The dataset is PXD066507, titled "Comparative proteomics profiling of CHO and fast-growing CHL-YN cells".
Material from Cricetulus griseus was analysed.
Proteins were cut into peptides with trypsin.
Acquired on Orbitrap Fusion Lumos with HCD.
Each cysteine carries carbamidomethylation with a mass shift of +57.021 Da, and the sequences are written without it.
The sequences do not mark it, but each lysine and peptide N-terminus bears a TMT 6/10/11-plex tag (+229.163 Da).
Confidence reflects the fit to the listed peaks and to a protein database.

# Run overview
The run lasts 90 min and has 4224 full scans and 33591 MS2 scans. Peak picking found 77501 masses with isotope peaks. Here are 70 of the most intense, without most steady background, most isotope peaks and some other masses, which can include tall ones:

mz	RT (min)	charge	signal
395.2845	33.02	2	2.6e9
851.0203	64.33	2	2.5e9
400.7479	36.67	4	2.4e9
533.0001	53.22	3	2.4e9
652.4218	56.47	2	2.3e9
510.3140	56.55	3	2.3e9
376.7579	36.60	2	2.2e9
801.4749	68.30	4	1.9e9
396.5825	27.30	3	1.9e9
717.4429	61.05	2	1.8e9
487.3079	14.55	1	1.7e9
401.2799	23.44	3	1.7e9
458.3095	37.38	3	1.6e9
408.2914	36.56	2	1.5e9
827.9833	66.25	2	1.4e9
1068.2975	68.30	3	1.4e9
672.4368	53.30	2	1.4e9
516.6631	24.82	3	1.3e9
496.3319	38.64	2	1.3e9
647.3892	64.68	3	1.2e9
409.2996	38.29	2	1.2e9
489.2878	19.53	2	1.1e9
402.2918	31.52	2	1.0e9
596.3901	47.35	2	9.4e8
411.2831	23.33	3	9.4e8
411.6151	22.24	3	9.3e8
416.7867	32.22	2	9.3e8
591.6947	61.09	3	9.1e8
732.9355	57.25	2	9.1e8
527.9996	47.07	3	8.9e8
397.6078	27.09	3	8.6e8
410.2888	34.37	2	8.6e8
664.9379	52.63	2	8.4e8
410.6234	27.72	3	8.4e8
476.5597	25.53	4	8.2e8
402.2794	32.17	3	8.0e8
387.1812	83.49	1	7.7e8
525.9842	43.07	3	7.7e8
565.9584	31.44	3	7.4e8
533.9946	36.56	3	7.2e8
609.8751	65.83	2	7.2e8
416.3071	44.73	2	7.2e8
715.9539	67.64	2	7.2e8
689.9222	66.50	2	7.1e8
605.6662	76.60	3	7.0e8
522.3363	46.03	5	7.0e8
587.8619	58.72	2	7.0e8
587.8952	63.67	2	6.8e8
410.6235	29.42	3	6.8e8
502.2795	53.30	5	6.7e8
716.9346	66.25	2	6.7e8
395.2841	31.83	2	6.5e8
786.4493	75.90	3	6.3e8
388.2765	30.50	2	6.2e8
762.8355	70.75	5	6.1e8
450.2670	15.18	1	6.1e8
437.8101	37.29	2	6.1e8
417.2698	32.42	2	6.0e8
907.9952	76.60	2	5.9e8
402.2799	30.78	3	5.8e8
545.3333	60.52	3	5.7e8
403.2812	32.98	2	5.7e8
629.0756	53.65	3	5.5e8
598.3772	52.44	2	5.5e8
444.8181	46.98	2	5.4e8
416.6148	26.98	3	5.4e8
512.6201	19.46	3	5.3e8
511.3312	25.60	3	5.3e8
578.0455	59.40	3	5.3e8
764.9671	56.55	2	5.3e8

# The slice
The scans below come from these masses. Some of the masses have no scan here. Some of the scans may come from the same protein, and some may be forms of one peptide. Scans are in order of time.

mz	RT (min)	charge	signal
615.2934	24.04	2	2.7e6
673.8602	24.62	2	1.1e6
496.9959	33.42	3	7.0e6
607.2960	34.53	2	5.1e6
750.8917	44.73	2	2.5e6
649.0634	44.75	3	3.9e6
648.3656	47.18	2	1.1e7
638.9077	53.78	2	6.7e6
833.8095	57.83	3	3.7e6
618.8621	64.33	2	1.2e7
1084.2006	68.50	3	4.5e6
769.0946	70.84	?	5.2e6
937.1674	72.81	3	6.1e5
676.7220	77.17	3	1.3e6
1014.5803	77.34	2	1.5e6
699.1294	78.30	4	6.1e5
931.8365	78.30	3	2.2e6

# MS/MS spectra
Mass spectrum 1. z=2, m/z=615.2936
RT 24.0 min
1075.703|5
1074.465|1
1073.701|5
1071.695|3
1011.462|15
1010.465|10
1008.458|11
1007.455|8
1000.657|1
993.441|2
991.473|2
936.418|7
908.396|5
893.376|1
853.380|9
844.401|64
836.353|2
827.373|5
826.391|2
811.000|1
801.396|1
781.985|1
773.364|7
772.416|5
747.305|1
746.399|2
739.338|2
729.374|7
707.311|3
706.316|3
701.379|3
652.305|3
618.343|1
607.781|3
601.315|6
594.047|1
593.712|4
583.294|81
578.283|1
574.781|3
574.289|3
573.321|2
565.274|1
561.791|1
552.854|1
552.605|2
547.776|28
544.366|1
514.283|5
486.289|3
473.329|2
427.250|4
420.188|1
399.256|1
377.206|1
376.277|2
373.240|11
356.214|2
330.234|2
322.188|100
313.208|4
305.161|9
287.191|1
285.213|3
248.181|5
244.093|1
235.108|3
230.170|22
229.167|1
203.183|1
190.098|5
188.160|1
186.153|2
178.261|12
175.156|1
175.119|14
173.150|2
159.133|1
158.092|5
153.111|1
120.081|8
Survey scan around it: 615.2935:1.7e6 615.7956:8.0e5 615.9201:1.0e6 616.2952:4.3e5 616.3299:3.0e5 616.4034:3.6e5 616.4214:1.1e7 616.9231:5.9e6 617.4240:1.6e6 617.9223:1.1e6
Likeliest peptide: M(+15.99)NSSQDFR - 99%
Explained peaks: 175.119 = y(1), 322.188 = y(2), 565.274 = y(4), 652.305 = y(5), 739.338 = y(6), 853.380 = y(7), 377.206 = b(1), 578.283 = b(3), 908.396 = b(6), 158.092 = y(1)-NH3, 305.161 = y(2)-NH3, 420.188 = y(3)-NH3, 836.353 = y(7)-NH3, 427.250 = b(2)-CH4SO, 514.283 = b(3)-CH4SO, 601.315 = b(4)-CH4SO, 729.374 = b(5)-CH4SO, 844.401 = b(6)-CH4SO, 991.473 = b(7)-CH4SO, 583.294 = prec-CH4SO 2+, 120.081 = F immonium, 230.170 = intact tag

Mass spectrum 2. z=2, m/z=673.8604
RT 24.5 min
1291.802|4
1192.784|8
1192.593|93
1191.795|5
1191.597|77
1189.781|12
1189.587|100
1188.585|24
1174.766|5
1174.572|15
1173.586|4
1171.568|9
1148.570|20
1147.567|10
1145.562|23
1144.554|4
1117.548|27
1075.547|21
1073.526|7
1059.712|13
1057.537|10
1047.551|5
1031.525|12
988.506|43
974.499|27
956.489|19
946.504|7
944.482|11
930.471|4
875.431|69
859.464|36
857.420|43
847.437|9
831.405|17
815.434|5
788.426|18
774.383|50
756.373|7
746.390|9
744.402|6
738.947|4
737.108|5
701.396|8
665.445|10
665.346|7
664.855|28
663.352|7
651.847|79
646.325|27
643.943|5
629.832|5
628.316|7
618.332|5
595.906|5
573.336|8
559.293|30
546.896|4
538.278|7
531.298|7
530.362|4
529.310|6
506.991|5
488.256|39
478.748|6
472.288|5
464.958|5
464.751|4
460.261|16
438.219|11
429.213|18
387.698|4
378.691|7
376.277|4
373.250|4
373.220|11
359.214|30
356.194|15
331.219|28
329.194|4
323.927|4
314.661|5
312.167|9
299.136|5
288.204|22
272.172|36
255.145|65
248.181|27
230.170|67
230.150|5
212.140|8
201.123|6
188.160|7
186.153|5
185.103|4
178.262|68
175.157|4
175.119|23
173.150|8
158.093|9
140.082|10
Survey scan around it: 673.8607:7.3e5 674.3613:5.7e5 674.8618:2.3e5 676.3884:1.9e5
Likeliest peptide: EEASQTVTPR - 99%
Explained peaks: 175.119 = y(1), 272.172 = y(2), 373.220 = y(3), 472.288 = y(4), 573.336 = y(5), 701.396 = y(6), 788.426 = y(7), 859.464 = y(8), 988.506 = y(9), 359.214 = b(1), 488.256 = b(2), 559.293 = b(3), 646.325 = b(4), 774.383 = b(5), 875.431 = b(6), 974.499 = b(7), 1075.547 = b(8), 158.093 = y(1)-NH3, 255.145 = y(2)-NH3, 356.194 = y(3)-NH3, 628.316 = b(4)-H2O, 756.373 = b(5)-H2O, 857.420 = b(6)-H2O, 956.489 = b(7)-H2O, 1057.537 = b(8)-H2O, 331.219 = a(1), 460.261 = a(2), 531.298 = a(3), 618.332 = a(4), 746.390 = a(5), 847.437 = a(6), 946.504 = a(7), 1047.551 = a(8), 664.855 = prec-H2O 2+, 665.346 = prec-NH3 2+, 201.123 = TV internal, 230.170 = intact tag

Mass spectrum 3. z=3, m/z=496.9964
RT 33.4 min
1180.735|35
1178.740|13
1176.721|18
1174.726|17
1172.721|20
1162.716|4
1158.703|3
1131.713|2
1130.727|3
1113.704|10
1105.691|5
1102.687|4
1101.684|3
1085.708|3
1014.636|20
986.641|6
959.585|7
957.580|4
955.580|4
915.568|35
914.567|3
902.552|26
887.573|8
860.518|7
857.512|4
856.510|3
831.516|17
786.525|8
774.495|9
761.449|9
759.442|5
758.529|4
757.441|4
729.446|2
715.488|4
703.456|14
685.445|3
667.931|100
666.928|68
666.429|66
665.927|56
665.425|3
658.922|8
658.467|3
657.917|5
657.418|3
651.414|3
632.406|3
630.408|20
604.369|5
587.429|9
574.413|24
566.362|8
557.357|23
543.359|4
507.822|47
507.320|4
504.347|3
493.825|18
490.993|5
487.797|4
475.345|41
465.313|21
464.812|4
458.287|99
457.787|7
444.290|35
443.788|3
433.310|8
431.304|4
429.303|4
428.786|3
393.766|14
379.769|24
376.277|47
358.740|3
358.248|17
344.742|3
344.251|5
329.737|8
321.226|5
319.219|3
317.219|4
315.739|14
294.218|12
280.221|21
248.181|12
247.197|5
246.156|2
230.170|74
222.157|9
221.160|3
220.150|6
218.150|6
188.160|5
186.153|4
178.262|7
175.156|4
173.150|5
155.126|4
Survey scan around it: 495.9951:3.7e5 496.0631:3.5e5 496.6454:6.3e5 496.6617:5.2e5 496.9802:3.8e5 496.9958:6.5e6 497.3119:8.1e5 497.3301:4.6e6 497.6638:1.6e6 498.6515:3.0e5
Likeliest peptide: KAGAEVVK - 99%
Explained peaks: 376.277 = y(1), 475.345 = y(2), 574.413 = y(3), 703.456 = y(4), 774.495 = y(5), 831.516 = y(6), 902.552 = y(7), 587.429 = b(1), 294.218 = b(1) 2+, 658.467 = b(2), 329.737 = b(2) 2+, 715.488 = b(3), 358.248 = b(3) 2+, 786.525 = b(4), 393.766 = b(4) 2+, 915.568 = b(5), 458.287 = b(5) 2+, 1014.636 = b(6), 507.822 = b(6) 2+, 1113.704 = b(7), 557.357 = b(7) 2+, 685.445 = y(4)-H2O, 321.226 = b(2)-NH3 2+, 758.529 = a(4), 887.573 = a(5), 986.641 = a(6), 1085.708 = a(7), 490.993 = prec-H2O 3+, 230.170 = intact tag

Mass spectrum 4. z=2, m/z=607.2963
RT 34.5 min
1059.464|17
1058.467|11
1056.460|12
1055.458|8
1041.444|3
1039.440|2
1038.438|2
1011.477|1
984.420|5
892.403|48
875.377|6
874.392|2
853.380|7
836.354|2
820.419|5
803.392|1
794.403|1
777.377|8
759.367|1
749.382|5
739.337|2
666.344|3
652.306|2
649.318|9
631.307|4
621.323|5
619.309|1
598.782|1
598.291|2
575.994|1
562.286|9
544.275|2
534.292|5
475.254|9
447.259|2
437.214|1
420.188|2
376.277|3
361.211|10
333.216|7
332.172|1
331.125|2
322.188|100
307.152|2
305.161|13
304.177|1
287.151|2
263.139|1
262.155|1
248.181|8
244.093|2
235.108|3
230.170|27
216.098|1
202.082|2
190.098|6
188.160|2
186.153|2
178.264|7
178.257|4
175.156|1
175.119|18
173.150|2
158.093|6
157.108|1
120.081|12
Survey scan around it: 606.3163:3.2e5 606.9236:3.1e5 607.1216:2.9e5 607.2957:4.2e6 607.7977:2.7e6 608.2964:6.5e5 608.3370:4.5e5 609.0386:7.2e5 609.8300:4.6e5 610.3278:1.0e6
Compared with scan 1, this peptide measures about 15.99 Da lighter. Recurring here: that scan's y(1), y(2), y(5), y(6) and y(7). Shifted by that mass: that scan's b(1) to 361.211, b(3) to 562.286, b(6) to 892.403.
Likeliest peptide: MNSSQDFR - 99%
Explained peaks: 175.119 = y(1), 322.188 = y(2), 437.214 = y(3), 652.306 = y(5), 739.337 = y(6), 853.380 = y(7), 361.211 = b(1), 475.254 = b(2), 562.286 = b(3), 649.318 = b(4), 777.377 = b(5), 892.403 = b(6), 157.108 = y(1)-H2O, 158.093 = y(1)-NH3, 304.177 = y(2)-H2O, 305.161 = y(2)-NH3, 420.188 = y(3)-NH3, 836.354 = y(7)-NH3, 544.275 = b(3)-H2O, 631.307 = b(4)-H2O, 759.367 = b(5)-H2O, 874.392 = b(6)-H2O, 875.377 = b(6)-NH3, 333.216 = a(1), 447.259 = a(2), 534.292 = a(3), 621.323 = a(4), 749.382 = a(5), 598.291 = prec-H2O 2+, 598.782 = prec-NH3 2+, 202.082 = NS internal, 216.098 = SQ internal, 244.093 = QD internal, 331.125 = SQD internal, 120.081 = F immonium, 230.170 = intact tag

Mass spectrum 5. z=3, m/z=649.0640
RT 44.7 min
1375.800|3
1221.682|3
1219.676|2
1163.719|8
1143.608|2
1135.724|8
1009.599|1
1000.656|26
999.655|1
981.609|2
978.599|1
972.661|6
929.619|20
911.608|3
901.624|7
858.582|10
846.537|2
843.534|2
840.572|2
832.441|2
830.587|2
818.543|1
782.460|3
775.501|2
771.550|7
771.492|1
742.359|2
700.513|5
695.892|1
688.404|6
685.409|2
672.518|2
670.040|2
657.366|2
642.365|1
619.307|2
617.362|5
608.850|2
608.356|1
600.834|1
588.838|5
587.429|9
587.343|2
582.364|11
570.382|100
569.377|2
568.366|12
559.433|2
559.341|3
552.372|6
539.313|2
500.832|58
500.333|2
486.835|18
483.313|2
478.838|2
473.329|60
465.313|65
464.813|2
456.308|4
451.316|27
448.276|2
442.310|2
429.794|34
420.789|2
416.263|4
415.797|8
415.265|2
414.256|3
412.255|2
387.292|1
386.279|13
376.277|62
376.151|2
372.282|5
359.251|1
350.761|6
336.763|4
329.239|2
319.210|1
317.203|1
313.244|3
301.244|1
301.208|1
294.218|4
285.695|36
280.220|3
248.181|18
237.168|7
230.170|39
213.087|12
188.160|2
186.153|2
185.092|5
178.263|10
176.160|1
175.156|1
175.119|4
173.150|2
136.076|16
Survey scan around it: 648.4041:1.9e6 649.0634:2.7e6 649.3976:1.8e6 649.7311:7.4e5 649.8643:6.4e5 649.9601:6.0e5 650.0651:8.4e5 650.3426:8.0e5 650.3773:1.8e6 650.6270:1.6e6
Likeliest peptide: KLASAAYPDPPK - 99%
Explained peaks: 376.277 = y(1), 473.329 = y(2), 237.168 = y(2) 2+, 570.382 = y(3), 285.695 = y(3) 2+, 685.409 = y(4), 782.460 = y(5), 587.429 = b(1), 294.218 = b(1) 2+, 700.513 = b(2), 350.761 = b(2) 2+, 771.550 = b(3), 386.279 = b(3) 2+, 858.582 = b(4), 429.794 = b(4) 2+, 929.619 = b(5), 465.313 = b(5) 2+, 1000.656 = b(6), 500.832 = b(6) 2+, 1163.719 = b(7), 582.364 = b(7) 2+, 1375.800 = b(9), 688.404 = b(9) 2+, 359.251 = y(1)-NH3, 552.372 = y(3)-H2O, 840.572 = b(4)-H2O, 420.789 = b(4)-H2O 2+, 911.608 = b(5)-H2O, 559.433 = a(1), 672.518 = a(2), 830.587 = a(4), 901.624 = a(5), 972.661 = a(6), 1135.724 = a(7), 185.092 = PD-CO internal, 213.087 = PD internal, 376.151 = YPD internal, 136.076 = Y immonium, 230.170 = intact tag

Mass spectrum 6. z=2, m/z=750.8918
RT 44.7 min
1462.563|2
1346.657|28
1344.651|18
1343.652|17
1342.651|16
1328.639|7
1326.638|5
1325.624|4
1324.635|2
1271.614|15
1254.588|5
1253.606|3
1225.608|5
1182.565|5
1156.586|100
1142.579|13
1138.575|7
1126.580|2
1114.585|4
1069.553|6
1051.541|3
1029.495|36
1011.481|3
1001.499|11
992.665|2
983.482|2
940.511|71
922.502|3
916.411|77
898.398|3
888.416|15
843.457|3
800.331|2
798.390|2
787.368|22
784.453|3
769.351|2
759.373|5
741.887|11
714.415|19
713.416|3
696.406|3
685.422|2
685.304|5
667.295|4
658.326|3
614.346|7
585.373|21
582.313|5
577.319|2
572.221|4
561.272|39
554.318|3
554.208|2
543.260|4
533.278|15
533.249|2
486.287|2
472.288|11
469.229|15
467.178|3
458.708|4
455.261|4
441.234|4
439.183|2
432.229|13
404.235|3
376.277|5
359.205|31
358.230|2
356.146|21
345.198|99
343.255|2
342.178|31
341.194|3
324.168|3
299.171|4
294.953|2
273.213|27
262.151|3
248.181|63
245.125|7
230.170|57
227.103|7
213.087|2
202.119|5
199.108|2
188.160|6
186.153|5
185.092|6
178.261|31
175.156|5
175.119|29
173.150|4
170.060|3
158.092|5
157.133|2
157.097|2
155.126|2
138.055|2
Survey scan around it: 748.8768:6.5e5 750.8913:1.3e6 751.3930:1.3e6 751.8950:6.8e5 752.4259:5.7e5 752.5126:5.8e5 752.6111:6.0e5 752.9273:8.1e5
Likeliest peptide: N(+0.98)SEPEEIIPSR - 99%
Explained peaks: 175.119 = y(1), 262.151 = y(2), 359.205 = y(3), 472.288 = y(4), 585.373 = y(5), 714.415 = y(6), 843.457 = y(7), 940.511 = y(8), 1069.553 = y(9), 1156.586 = y(10), 345.198 = b(1), 432.229 = b(2), 561.272 = b(3), 658.326 = b(4), 787.368 = b(5), 916.411 = b(6), 1029.495 = b(7), 1142.579 = b(8), 158.092 = y(1)-NH3, 245.125 = y(2)-NH3, 341.194 = y(3)-H2O, 342.178 = y(3)-NH3, 455.261 = y(4)-NH3, 696.406 = y(6)-H2O, 922.502 = y(8)-H2O, 1051.541 = y(9)-H2O, 1138.575 = y(10)-H2O, 543.260 = b(3)-H2O, 769.351 = b(5)-H2O, 898.398 = b(6)-H2O, 1011.481 = b(7)-H2O, 404.235 = a(2), 533.278 = a(3), 759.373 = a(5), 888.416 = a(6), 1001.499 = a(7), 1114.585 = a(8), 741.887 = prec-H2O 2+, 157.097 = PS-CO internal, 185.092 = PS internal, 199.108 = EP-CO internal, 227.103 = EP internal, 356.146 = EPE internal, 469.229 = PEEI internal, 582.313 = PEEII internal, 230.170 = intact tag

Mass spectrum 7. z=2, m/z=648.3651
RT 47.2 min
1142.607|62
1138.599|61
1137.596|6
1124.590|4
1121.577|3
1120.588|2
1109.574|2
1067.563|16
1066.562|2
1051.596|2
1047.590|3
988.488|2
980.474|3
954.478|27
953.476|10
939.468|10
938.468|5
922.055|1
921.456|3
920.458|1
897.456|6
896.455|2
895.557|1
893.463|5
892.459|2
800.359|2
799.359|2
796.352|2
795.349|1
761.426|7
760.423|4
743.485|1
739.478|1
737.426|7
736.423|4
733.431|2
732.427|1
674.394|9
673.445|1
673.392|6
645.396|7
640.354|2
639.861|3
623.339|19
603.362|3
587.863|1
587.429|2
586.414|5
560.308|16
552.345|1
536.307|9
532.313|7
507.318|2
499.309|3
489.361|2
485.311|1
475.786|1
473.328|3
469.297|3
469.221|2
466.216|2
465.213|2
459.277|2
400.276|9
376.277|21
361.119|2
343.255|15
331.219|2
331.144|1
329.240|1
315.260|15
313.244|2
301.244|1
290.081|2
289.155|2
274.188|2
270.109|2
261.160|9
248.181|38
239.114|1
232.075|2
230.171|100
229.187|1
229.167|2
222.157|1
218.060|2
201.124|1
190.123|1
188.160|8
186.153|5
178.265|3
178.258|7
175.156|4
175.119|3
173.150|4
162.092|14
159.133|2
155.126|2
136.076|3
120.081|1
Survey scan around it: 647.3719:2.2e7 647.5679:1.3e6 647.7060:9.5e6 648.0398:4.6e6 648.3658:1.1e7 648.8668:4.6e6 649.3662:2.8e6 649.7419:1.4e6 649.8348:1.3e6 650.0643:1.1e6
Likeliest peptide: LGCISCK - 99%
Explained peaks: 376.277 = y(1), 536.307 = y(2), 623.339 = y(3), 736.423 = y(4), 896.455 = y(5), 953.476 = y(6), 343.255 = b(1), 400.276 = b(2), 560.308 = b(3), 673.392 = b(4), 760.423 = b(5), 920.458 = b(6), 315.260 = a(1), 532.313 = a(3), 645.396 = a(4), 732.427 = a(5), 892.459 = a(6), 331.144 = GCI internal, 230.171 = intact tag

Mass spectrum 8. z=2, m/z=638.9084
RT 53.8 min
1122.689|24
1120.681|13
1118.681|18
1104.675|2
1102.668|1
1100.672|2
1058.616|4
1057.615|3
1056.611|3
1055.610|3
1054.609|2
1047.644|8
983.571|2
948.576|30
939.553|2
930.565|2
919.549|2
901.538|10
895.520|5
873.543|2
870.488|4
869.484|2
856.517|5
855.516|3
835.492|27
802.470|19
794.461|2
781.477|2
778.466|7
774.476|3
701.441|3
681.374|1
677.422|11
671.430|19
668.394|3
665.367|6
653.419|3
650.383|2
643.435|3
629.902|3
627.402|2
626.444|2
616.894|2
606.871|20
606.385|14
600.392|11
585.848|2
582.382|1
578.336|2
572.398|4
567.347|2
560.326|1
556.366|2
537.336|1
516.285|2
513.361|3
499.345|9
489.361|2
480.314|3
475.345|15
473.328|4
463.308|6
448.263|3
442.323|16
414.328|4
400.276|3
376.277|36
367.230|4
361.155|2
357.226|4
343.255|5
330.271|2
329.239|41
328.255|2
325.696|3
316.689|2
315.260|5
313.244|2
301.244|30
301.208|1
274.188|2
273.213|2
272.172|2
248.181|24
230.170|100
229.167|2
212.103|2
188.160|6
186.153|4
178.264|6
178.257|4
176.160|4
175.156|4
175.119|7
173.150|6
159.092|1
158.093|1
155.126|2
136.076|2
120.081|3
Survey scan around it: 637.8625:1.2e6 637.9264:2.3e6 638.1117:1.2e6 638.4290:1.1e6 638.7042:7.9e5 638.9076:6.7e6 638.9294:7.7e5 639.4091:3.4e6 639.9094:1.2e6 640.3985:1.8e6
Likeliest peptide: VIGTAMVK - 99%
Explained peaks: 376.277 = y(1), 475.345 = y(2), 606.385 = y(3), 677.422 = y(4), 778.466 = y(5), 835.492 = y(6), 948.576 = y(7), 329.239 = b(1), 442.323 = b(2), 499.345 = b(3), 600.392 = b(4), 671.430 = b(5), 802.470 = b(6), 901.538 = b(7), 930.565 = y(7)-H2O, 582.382 = b(4)-H2O, 653.419 = b(5)-H2O, 301.244 = a(1), 414.328 = a(2), 572.398 = a(4), 643.435 = a(5), 774.476 = a(6), 873.543 = a(7), 629.902 = prec-H2O 2+, 361.155 = GTAM internal, 230.170 = intact tag

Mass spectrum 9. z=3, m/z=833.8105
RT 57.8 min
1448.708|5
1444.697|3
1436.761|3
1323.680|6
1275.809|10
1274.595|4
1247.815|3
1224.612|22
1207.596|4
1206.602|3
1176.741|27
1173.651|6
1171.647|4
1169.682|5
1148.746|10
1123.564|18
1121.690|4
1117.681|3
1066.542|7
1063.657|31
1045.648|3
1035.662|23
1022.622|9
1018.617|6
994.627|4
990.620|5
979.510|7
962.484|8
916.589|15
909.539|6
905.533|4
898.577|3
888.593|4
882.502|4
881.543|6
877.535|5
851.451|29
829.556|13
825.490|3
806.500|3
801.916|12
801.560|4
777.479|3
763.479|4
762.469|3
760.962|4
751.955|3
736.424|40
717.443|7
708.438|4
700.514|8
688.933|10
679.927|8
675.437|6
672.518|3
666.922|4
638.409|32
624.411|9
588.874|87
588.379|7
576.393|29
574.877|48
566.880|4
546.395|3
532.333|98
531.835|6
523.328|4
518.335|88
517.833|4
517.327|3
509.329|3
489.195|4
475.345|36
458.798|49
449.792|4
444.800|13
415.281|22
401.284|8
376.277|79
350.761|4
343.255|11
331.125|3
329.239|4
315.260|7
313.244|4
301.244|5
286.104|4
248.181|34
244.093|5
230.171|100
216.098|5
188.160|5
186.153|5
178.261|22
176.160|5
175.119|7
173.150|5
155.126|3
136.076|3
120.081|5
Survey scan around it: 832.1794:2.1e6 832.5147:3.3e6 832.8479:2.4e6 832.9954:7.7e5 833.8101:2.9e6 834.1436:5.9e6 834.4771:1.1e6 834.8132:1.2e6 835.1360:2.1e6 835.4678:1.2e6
Likeliest peptide: LKESFLVTGSQDCTVK - 99%
Explained peaks: 376.277 = y(1), 475.345 = y(2), 576.393 = y(3), 736.424 = y(4), 851.451 = y(5), 979.510 = y(6), 1066.542 = y(7), 1123.564 = y(8), 1224.612 = y(9), 1323.680 = y(10), 1436.761 = y(11), 343.255 = b(1), 700.514 = b(2), 350.761 = b(2) 2+, 829.556 = b(3), 415.281 = b(3) 2+, 916.589 = b(4), 458.798 = b(4) 2+, 1063.657 = b(5), 532.333 = b(5) 2+, 1176.741 = b(6), 588.874 = b(6) 2+, 1275.809 = b(7), 638.409 = b(7) 2+, 688.933 = b(8) 2+, 717.443 = b(9) 2+, 760.962 = b(10) 2+, 882.502 = b(12) 2+, 962.484 = y(6)-NH3, 1206.602 = y(9)-H2O, 1207.596 = y(9)-NH3, 898.577 = b(4)-H2O, 449.792 = b(4)-H2O 2+, 1045.648 = b(5)-H2O, 523.328 = b(5)-H2O 2+, 679.927 = b(8)-H2O 2+, 708.438 = b(9)-H2O 2+, 751.955 = b(10)-H2O 2+, 315.260 = a(1), 672.518 = a(2), 801.560 = a(3), 888.593 = a(4), 1035.662 = a(5), 1148.746 = a(6), 1247.815 = a(7), 216.098 = SQ internal, 244.093 = QD internal, 331.125 = SQD internal, 120.081 = F immonium, 230.171 = intact tag

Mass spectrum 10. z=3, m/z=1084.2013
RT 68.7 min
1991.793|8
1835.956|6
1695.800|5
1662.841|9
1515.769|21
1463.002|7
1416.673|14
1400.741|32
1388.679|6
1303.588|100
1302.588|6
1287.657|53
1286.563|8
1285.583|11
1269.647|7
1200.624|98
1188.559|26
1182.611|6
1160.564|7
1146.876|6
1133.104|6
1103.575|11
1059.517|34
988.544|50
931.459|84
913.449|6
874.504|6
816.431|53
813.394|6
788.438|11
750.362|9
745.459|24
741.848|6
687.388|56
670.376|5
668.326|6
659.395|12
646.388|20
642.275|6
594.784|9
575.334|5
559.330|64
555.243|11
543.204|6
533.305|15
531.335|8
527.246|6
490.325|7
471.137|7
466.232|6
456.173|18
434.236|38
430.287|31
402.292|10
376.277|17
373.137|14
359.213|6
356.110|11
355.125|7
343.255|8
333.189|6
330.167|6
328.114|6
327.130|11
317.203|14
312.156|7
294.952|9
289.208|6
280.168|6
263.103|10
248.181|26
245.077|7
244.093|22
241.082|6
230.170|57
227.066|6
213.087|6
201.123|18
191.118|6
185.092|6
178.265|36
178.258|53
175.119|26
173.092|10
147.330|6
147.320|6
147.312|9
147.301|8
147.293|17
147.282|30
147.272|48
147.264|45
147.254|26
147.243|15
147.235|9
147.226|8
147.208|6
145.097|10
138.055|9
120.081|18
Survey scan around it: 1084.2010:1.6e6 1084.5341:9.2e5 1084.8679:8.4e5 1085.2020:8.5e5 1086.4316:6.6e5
Likeliest peptide: SLEQEDQEDITAFDLSPDNEVLVTASR - 99%
Explained peaks: 175.119 = y(1), 333.189 = y(3), 434.236 = y(4), 533.305 = y(5), 646.388 = y(6), 745.459 = y(7), 874.504 = y(8), 988.544 = y(9), 1103.575 = y(10), 1200.624 = y(11), 1287.657 = y(12), 1400.741 = y(13), 1515.769 = y(14), 1662.841 = y(15), 1160.564 = y(21) 2+, 317.203 = b(1), 430.287 = b(2), 559.330 = b(3), 687.388 = b(4), 816.431 = b(5), 931.459 = b(6), 1059.517 = b(7), 1188.559 = b(8), 1303.588 = b(9), 1416.673 = b(10), 1182.611 = y(11)-H2O, 1269.647 = y(12)-H2O, 913.449 = b(6)-H2O, 1285.583 = b(9)-H2O, 1286.563 = b(9)-NH3, 289.208 = a(1), 402.292 = a(2), 531.335 = a(3), 659.395 = a(4), 788.438 = a(5), 1388.679 = a(10), 145.097 = TA-CO internal, 173.092 = TA internal, 185.092 = SP internal, 201.123 = LS internal, 213.087 = PD internal, 227.066 = ED-H2O internal, 244.093 = DQ internal, 245.077 = ED internal, 263.103 = FD internal, 312.156 = DIT-H2O internal, 327.130 = PDN internal, 330.167 = DIT internal, 355.125 = QED-H2O internal, 373.137 = QED internal, 456.173 = PDNE internal, 555.243 = PDNEV internal, 668.326 = PDNEVL internal, 120.081 = F immonium, 230.170 = intact tag

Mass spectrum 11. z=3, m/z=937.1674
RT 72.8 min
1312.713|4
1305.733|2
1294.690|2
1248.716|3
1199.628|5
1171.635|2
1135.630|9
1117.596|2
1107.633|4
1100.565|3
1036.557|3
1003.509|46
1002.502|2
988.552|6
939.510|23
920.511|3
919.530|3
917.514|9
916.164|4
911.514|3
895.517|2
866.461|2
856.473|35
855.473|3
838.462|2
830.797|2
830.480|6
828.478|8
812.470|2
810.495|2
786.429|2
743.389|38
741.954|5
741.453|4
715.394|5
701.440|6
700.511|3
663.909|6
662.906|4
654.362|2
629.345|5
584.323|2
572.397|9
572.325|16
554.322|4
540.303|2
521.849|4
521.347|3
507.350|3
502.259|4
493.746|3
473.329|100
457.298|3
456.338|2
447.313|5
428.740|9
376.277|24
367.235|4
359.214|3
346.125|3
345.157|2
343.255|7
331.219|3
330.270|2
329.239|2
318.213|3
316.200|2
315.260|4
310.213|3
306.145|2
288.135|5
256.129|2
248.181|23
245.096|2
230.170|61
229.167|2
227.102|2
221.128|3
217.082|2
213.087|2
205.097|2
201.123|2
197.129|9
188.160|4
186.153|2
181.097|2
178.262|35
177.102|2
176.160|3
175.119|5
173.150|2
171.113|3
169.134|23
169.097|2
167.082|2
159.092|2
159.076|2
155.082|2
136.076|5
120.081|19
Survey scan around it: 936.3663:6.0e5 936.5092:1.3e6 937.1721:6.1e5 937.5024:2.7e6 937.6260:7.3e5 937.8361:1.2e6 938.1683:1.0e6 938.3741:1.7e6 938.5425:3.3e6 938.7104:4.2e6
Likeliest peptide: LNDGNLM(+15.99)PVLGFGTFASEEVPK - 99%
Explained peaks: 376.277 = y(1), 473.329 = y(2), 572.397 = y(3), 701.440 = y(4), 830.480 = y(5), 917.514 = y(6), 988.552 = y(7), 1135.630 = y(8), 855.473 = y(14) 2+, 343.255 = b(1), 457.298 = b(2), 572.325 = b(3), 629.345 = b(4), 743.389 = b(5), 856.473 = b(6), 1003.509 = b(7), 1100.565 = b(8), 1199.628 = b(9), 1312.713 = b(10), 812.470 = y(5)-H2O, 838.462 = b(6)-H2O, 939.510 = b(7)-CH4SO, 1036.557 = b(8)-CH4SO, 1248.716 = b(10)-CH4SO, 1305.733 = b(11)-CH4SO, 315.260 = a(1), 715.394 = a(5), 828.478 = a(6), 1171.635 = a(9), 159.076 = GT internal, 169.134 = PV-CO internal, 171.113 = LG internal, 177.102 = GF-CO internal, 197.129 = PV internal, 205.097 = GF internal, 217.082 = SE internal, 245.096 = M(+15.99)P internal, 288.135 = FGT-H2O internal, 306.145 = FGT internal, 310.213 = PVL internal, 346.125 = SEE internal, 367.235 = PVLG internal, 120.081 = F immonium, 230.170 = intact tag

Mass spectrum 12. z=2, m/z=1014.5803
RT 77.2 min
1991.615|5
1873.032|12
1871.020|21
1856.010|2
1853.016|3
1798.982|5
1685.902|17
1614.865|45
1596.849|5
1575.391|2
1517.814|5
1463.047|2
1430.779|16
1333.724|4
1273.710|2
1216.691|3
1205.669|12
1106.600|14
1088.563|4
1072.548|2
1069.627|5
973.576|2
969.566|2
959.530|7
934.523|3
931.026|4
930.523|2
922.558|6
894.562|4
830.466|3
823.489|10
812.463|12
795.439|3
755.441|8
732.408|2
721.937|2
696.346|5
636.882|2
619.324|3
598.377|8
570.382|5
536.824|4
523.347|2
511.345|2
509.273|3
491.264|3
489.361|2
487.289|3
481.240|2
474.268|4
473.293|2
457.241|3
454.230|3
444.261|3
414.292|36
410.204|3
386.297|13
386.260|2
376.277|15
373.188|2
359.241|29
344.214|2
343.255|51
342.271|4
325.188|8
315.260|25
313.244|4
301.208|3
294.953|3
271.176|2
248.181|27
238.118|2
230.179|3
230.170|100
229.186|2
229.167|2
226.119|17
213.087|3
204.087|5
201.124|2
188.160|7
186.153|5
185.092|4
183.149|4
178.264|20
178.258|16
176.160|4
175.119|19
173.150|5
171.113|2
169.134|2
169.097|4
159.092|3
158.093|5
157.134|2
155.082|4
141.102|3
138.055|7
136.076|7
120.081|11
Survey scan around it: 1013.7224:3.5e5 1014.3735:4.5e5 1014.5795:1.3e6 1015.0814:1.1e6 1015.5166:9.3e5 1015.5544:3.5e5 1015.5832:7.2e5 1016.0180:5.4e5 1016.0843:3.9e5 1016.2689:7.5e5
Likeliest peptide: LAPSPQVFFGPALDAIR - 99%
Explained peaks: 175.119 = y(1), 359.241 = y(3), 474.268 = y(4), 755.441 = y(7), 812.463 = y(8), 959.530 = y(9), 1106.600 = y(10), 1205.669 = y(11), 1333.724 = y(12), 1430.779 = y(13), 1517.814 = y(14), 1614.865 = y(15), 1685.902 = y(16), 343.255 = b(1), 414.292 = b(2), 511.345 = b(3), 598.377 = b(4), 823.489 = b(6), 922.558 = b(7), 1069.627 = b(8), 1216.691 = b(9), 1273.710 = b(10), 158.093 = y(1)-NH3, 271.176 = y(2)-NH3, 457.241 = y(4)-NH3, 795.439 = y(8)-NH3, 1596.849 = y(15)-H2O, 315.260 = a(1), 386.297 = a(2), 570.382 = a(4), 894.562 = a(7), 141.102 = AP-CO internal, 155.082 = GP internal, 169.097 = AP internal, 185.092 = PS internal, 226.119 = PQ internal, 325.188 = PQV internal, 373.188 = FGPA internal, 410.204 = PSPQ internal, 509.273 = PSPQV internal, 619.324 = PQVFF internal, 120.081 = F immonium, 230.170 = intact tag

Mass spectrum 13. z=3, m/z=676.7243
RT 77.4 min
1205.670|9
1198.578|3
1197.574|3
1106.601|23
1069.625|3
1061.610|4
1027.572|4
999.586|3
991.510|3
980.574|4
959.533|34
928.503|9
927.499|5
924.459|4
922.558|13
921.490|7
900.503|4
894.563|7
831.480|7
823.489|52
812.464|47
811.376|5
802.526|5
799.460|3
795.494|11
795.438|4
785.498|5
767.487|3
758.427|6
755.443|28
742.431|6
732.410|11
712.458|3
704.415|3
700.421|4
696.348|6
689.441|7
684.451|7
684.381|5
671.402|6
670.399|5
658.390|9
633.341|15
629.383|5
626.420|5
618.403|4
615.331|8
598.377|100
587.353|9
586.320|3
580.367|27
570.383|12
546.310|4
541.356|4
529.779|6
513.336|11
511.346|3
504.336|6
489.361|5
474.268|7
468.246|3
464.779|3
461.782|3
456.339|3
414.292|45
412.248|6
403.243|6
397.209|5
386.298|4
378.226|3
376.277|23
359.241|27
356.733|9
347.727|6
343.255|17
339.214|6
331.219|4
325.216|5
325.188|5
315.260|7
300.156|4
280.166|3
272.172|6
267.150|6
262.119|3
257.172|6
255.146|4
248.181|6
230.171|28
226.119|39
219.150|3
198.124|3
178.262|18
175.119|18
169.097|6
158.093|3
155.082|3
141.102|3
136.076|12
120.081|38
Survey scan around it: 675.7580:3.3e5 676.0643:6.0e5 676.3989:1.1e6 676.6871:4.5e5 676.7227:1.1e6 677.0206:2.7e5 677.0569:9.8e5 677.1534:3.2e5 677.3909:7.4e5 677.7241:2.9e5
The same neutral mass as scan 12, in a different charge state and at about the same time. The peaks in common include that scan's y(1), y(3), y(4), y(7), y(8), y(9), y(10) and y(11).
Likeliest peptide: LAPSPQVFFGPALDAIR - 99%
Explained peaks: 175.119 = y(1), 359.241 = y(3), 474.268 = y(4), 587.353 = y(5), 658.390 = y(6), 755.443 = y(7), 378.226 = y(7) 2+, 812.464 = y(8), 959.533 = y(9), 1106.601 = y(10), 1205.670 = y(11), 343.255 = b(1), 414.292 = b(2), 511.346 = b(3), 598.377 = b(4), 823.489 = b(6), 922.558 = b(7), 1069.625 = b(8), 158.093 = y(1)-NH3, 795.438 = y(8)-NH3, 580.367 = b(4)-H2O, 315.260 = a(1), 386.298 = a(2), 570.383 = a(4), 795.494 = a(6), 894.563 = a(7), 141.102 = AP-CO internal, 155.082 = GP internal, 169.097 = AP internal, 198.124 = PQ-CO internal, 226.119 = PQ internal, 300.156 = ALD internal, 325.188 = PQV internal, 397.209 = PALD internal, 468.246 = PALDA internal, 120.081 = F immonium, 230.171 = intact tag
Likely also present: LASQANIAQVLAELK, 3+, precursor 676.42. Ions: 376.277 = y(1), 489.361 = y(2), 618.403 = y(3), 629.383 = b(4), 689.441 = y(4), 700.421 = b(5), 802.526 = y(5)

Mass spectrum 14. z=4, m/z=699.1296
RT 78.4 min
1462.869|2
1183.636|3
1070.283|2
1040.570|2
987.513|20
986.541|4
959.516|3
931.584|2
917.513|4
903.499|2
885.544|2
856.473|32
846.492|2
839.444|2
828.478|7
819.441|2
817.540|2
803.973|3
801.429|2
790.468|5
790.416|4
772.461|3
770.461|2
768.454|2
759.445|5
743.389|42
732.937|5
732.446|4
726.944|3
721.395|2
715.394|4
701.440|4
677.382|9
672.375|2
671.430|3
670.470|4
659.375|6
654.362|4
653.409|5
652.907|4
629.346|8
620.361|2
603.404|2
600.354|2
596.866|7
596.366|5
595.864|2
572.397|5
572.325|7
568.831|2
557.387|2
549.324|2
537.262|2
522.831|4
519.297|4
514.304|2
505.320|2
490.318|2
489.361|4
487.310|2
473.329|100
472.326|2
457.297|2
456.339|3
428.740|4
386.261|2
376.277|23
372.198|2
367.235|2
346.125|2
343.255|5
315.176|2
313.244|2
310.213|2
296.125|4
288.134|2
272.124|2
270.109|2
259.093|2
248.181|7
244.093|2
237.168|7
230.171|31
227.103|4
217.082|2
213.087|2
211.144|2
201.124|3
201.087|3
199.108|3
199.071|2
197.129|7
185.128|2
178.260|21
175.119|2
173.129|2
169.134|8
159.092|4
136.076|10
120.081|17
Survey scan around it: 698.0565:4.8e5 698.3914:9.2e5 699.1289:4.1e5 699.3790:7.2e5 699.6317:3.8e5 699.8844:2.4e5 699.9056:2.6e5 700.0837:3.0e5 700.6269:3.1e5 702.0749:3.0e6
Relative to scan 11, the neutral mass is about 15.99 Da lighter. Shared peaks include that scan's b(4), b(5), b(6), y(1), y(2), y(3), y(4) and y(6). Shifted by that mass: that scan's b(7) to 987.513, b(9) to 1183.636.
Likeliest peptide: LNDGNLMPVLGFGTFASEEVPK - 99%
Explained peaks: 376.277 = y(1), 473.329 = y(2), 237.168 = y(2) 2+, 572.397 = y(3), 701.440 = y(4), 917.513 = y(6), 343.255 = b(1), 457.297 = b(2), 572.325 = b(3), 629.346 = b(4), 743.389 = b(5), 856.473 = b(6), 987.513 = b(7), 1183.636 = b(9), 839.444 = b(6)-NH3, 715.394 = a(5), 828.478 = a(6), 959.516 = a(7), 169.134 = PV-CO internal, 197.129 = PV internal, 199.071 = SE-H2O internal, 217.082 = SE internal, 259.093 = EE internal, 310.213 = PVL internal, 346.125 = SEE internal, 367.235 = PVLG internal, 514.304 = PVLGF internal, 120.081 = F immonium, 230.171 = intact tag

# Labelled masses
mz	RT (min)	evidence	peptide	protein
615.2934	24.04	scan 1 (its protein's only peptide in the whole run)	M(+15.99)NSSQDFR	Cebpzos (rests on one peptide)
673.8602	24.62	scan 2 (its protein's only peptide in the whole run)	EEASQTVTPR	Protein PML (A0A8C2LMX5) (rests on one peptide)
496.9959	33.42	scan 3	KAGAEVVK	Yars1
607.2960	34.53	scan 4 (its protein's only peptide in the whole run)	MNSSQDFR	Cebpzos (rests on one peptide)
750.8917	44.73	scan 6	N(+0.98)SEPEEIIPSR	Yars1
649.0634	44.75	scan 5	KLASAAYPDPPK	Yars1
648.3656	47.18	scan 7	LGCISCK	Yars1
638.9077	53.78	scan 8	VIGTAMVK	Mrps17
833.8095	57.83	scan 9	LKESFLVTGSQDCTVK	Transducin beta-like protein 3 (G3HBQ0)
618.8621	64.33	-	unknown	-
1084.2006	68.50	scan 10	SLEQEDQEDITAFDLSPDNEVLVTASR	Transducin beta-like protein 3 (G3HBQ0)
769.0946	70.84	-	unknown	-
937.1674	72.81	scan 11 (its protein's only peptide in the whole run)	LNDGNLM(+15.99)PVLGFGTFASEEVPK	NADP-dependent oxidoreductase domain-containing protein (A0A8C2LMZ2) (rests on one peptide)
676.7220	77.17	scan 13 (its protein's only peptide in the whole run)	LAPSPQVFFGPALDAIR	V-set and immunoglobulin domain-containing protein 2 (G3IJI7) (rests on one peptide)
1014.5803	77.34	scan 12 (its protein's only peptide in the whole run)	LAPSPQVFFGPALDAIR	V-set and immunoglobulin domain-containing protein 2 (G3IJI7) (rests on one peptide)
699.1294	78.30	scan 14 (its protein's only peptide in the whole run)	LNDGNLMPVLGFGTFASEEVPK	NADP-dependent oxidoreductase domain-containing protein (A0A8C2LMZ2) (rests on one peptide)
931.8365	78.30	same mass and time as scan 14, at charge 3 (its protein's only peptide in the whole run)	LNDGNLMPVLGFGTFASEEVPK	NADP-dependent oxidoreductase domain-containing protein (A0A8C2LMZ2) (rests on one peptide)

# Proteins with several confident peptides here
- Scans 3, 5, 6 and 7: 4 peptides of Tyrosine--tRNA ligase (Yars1, A0A8C2LU27). These scans cover residues 183-190, 371-382, 393-403 and 550-556 of its 564 residues.
- Scans 9 and 10: 2 peptides of Transducin beta-like protein 3 (I79_007957, G3HBQ0). These scans cover residues 60-86 and 432-447 of its 802 residues.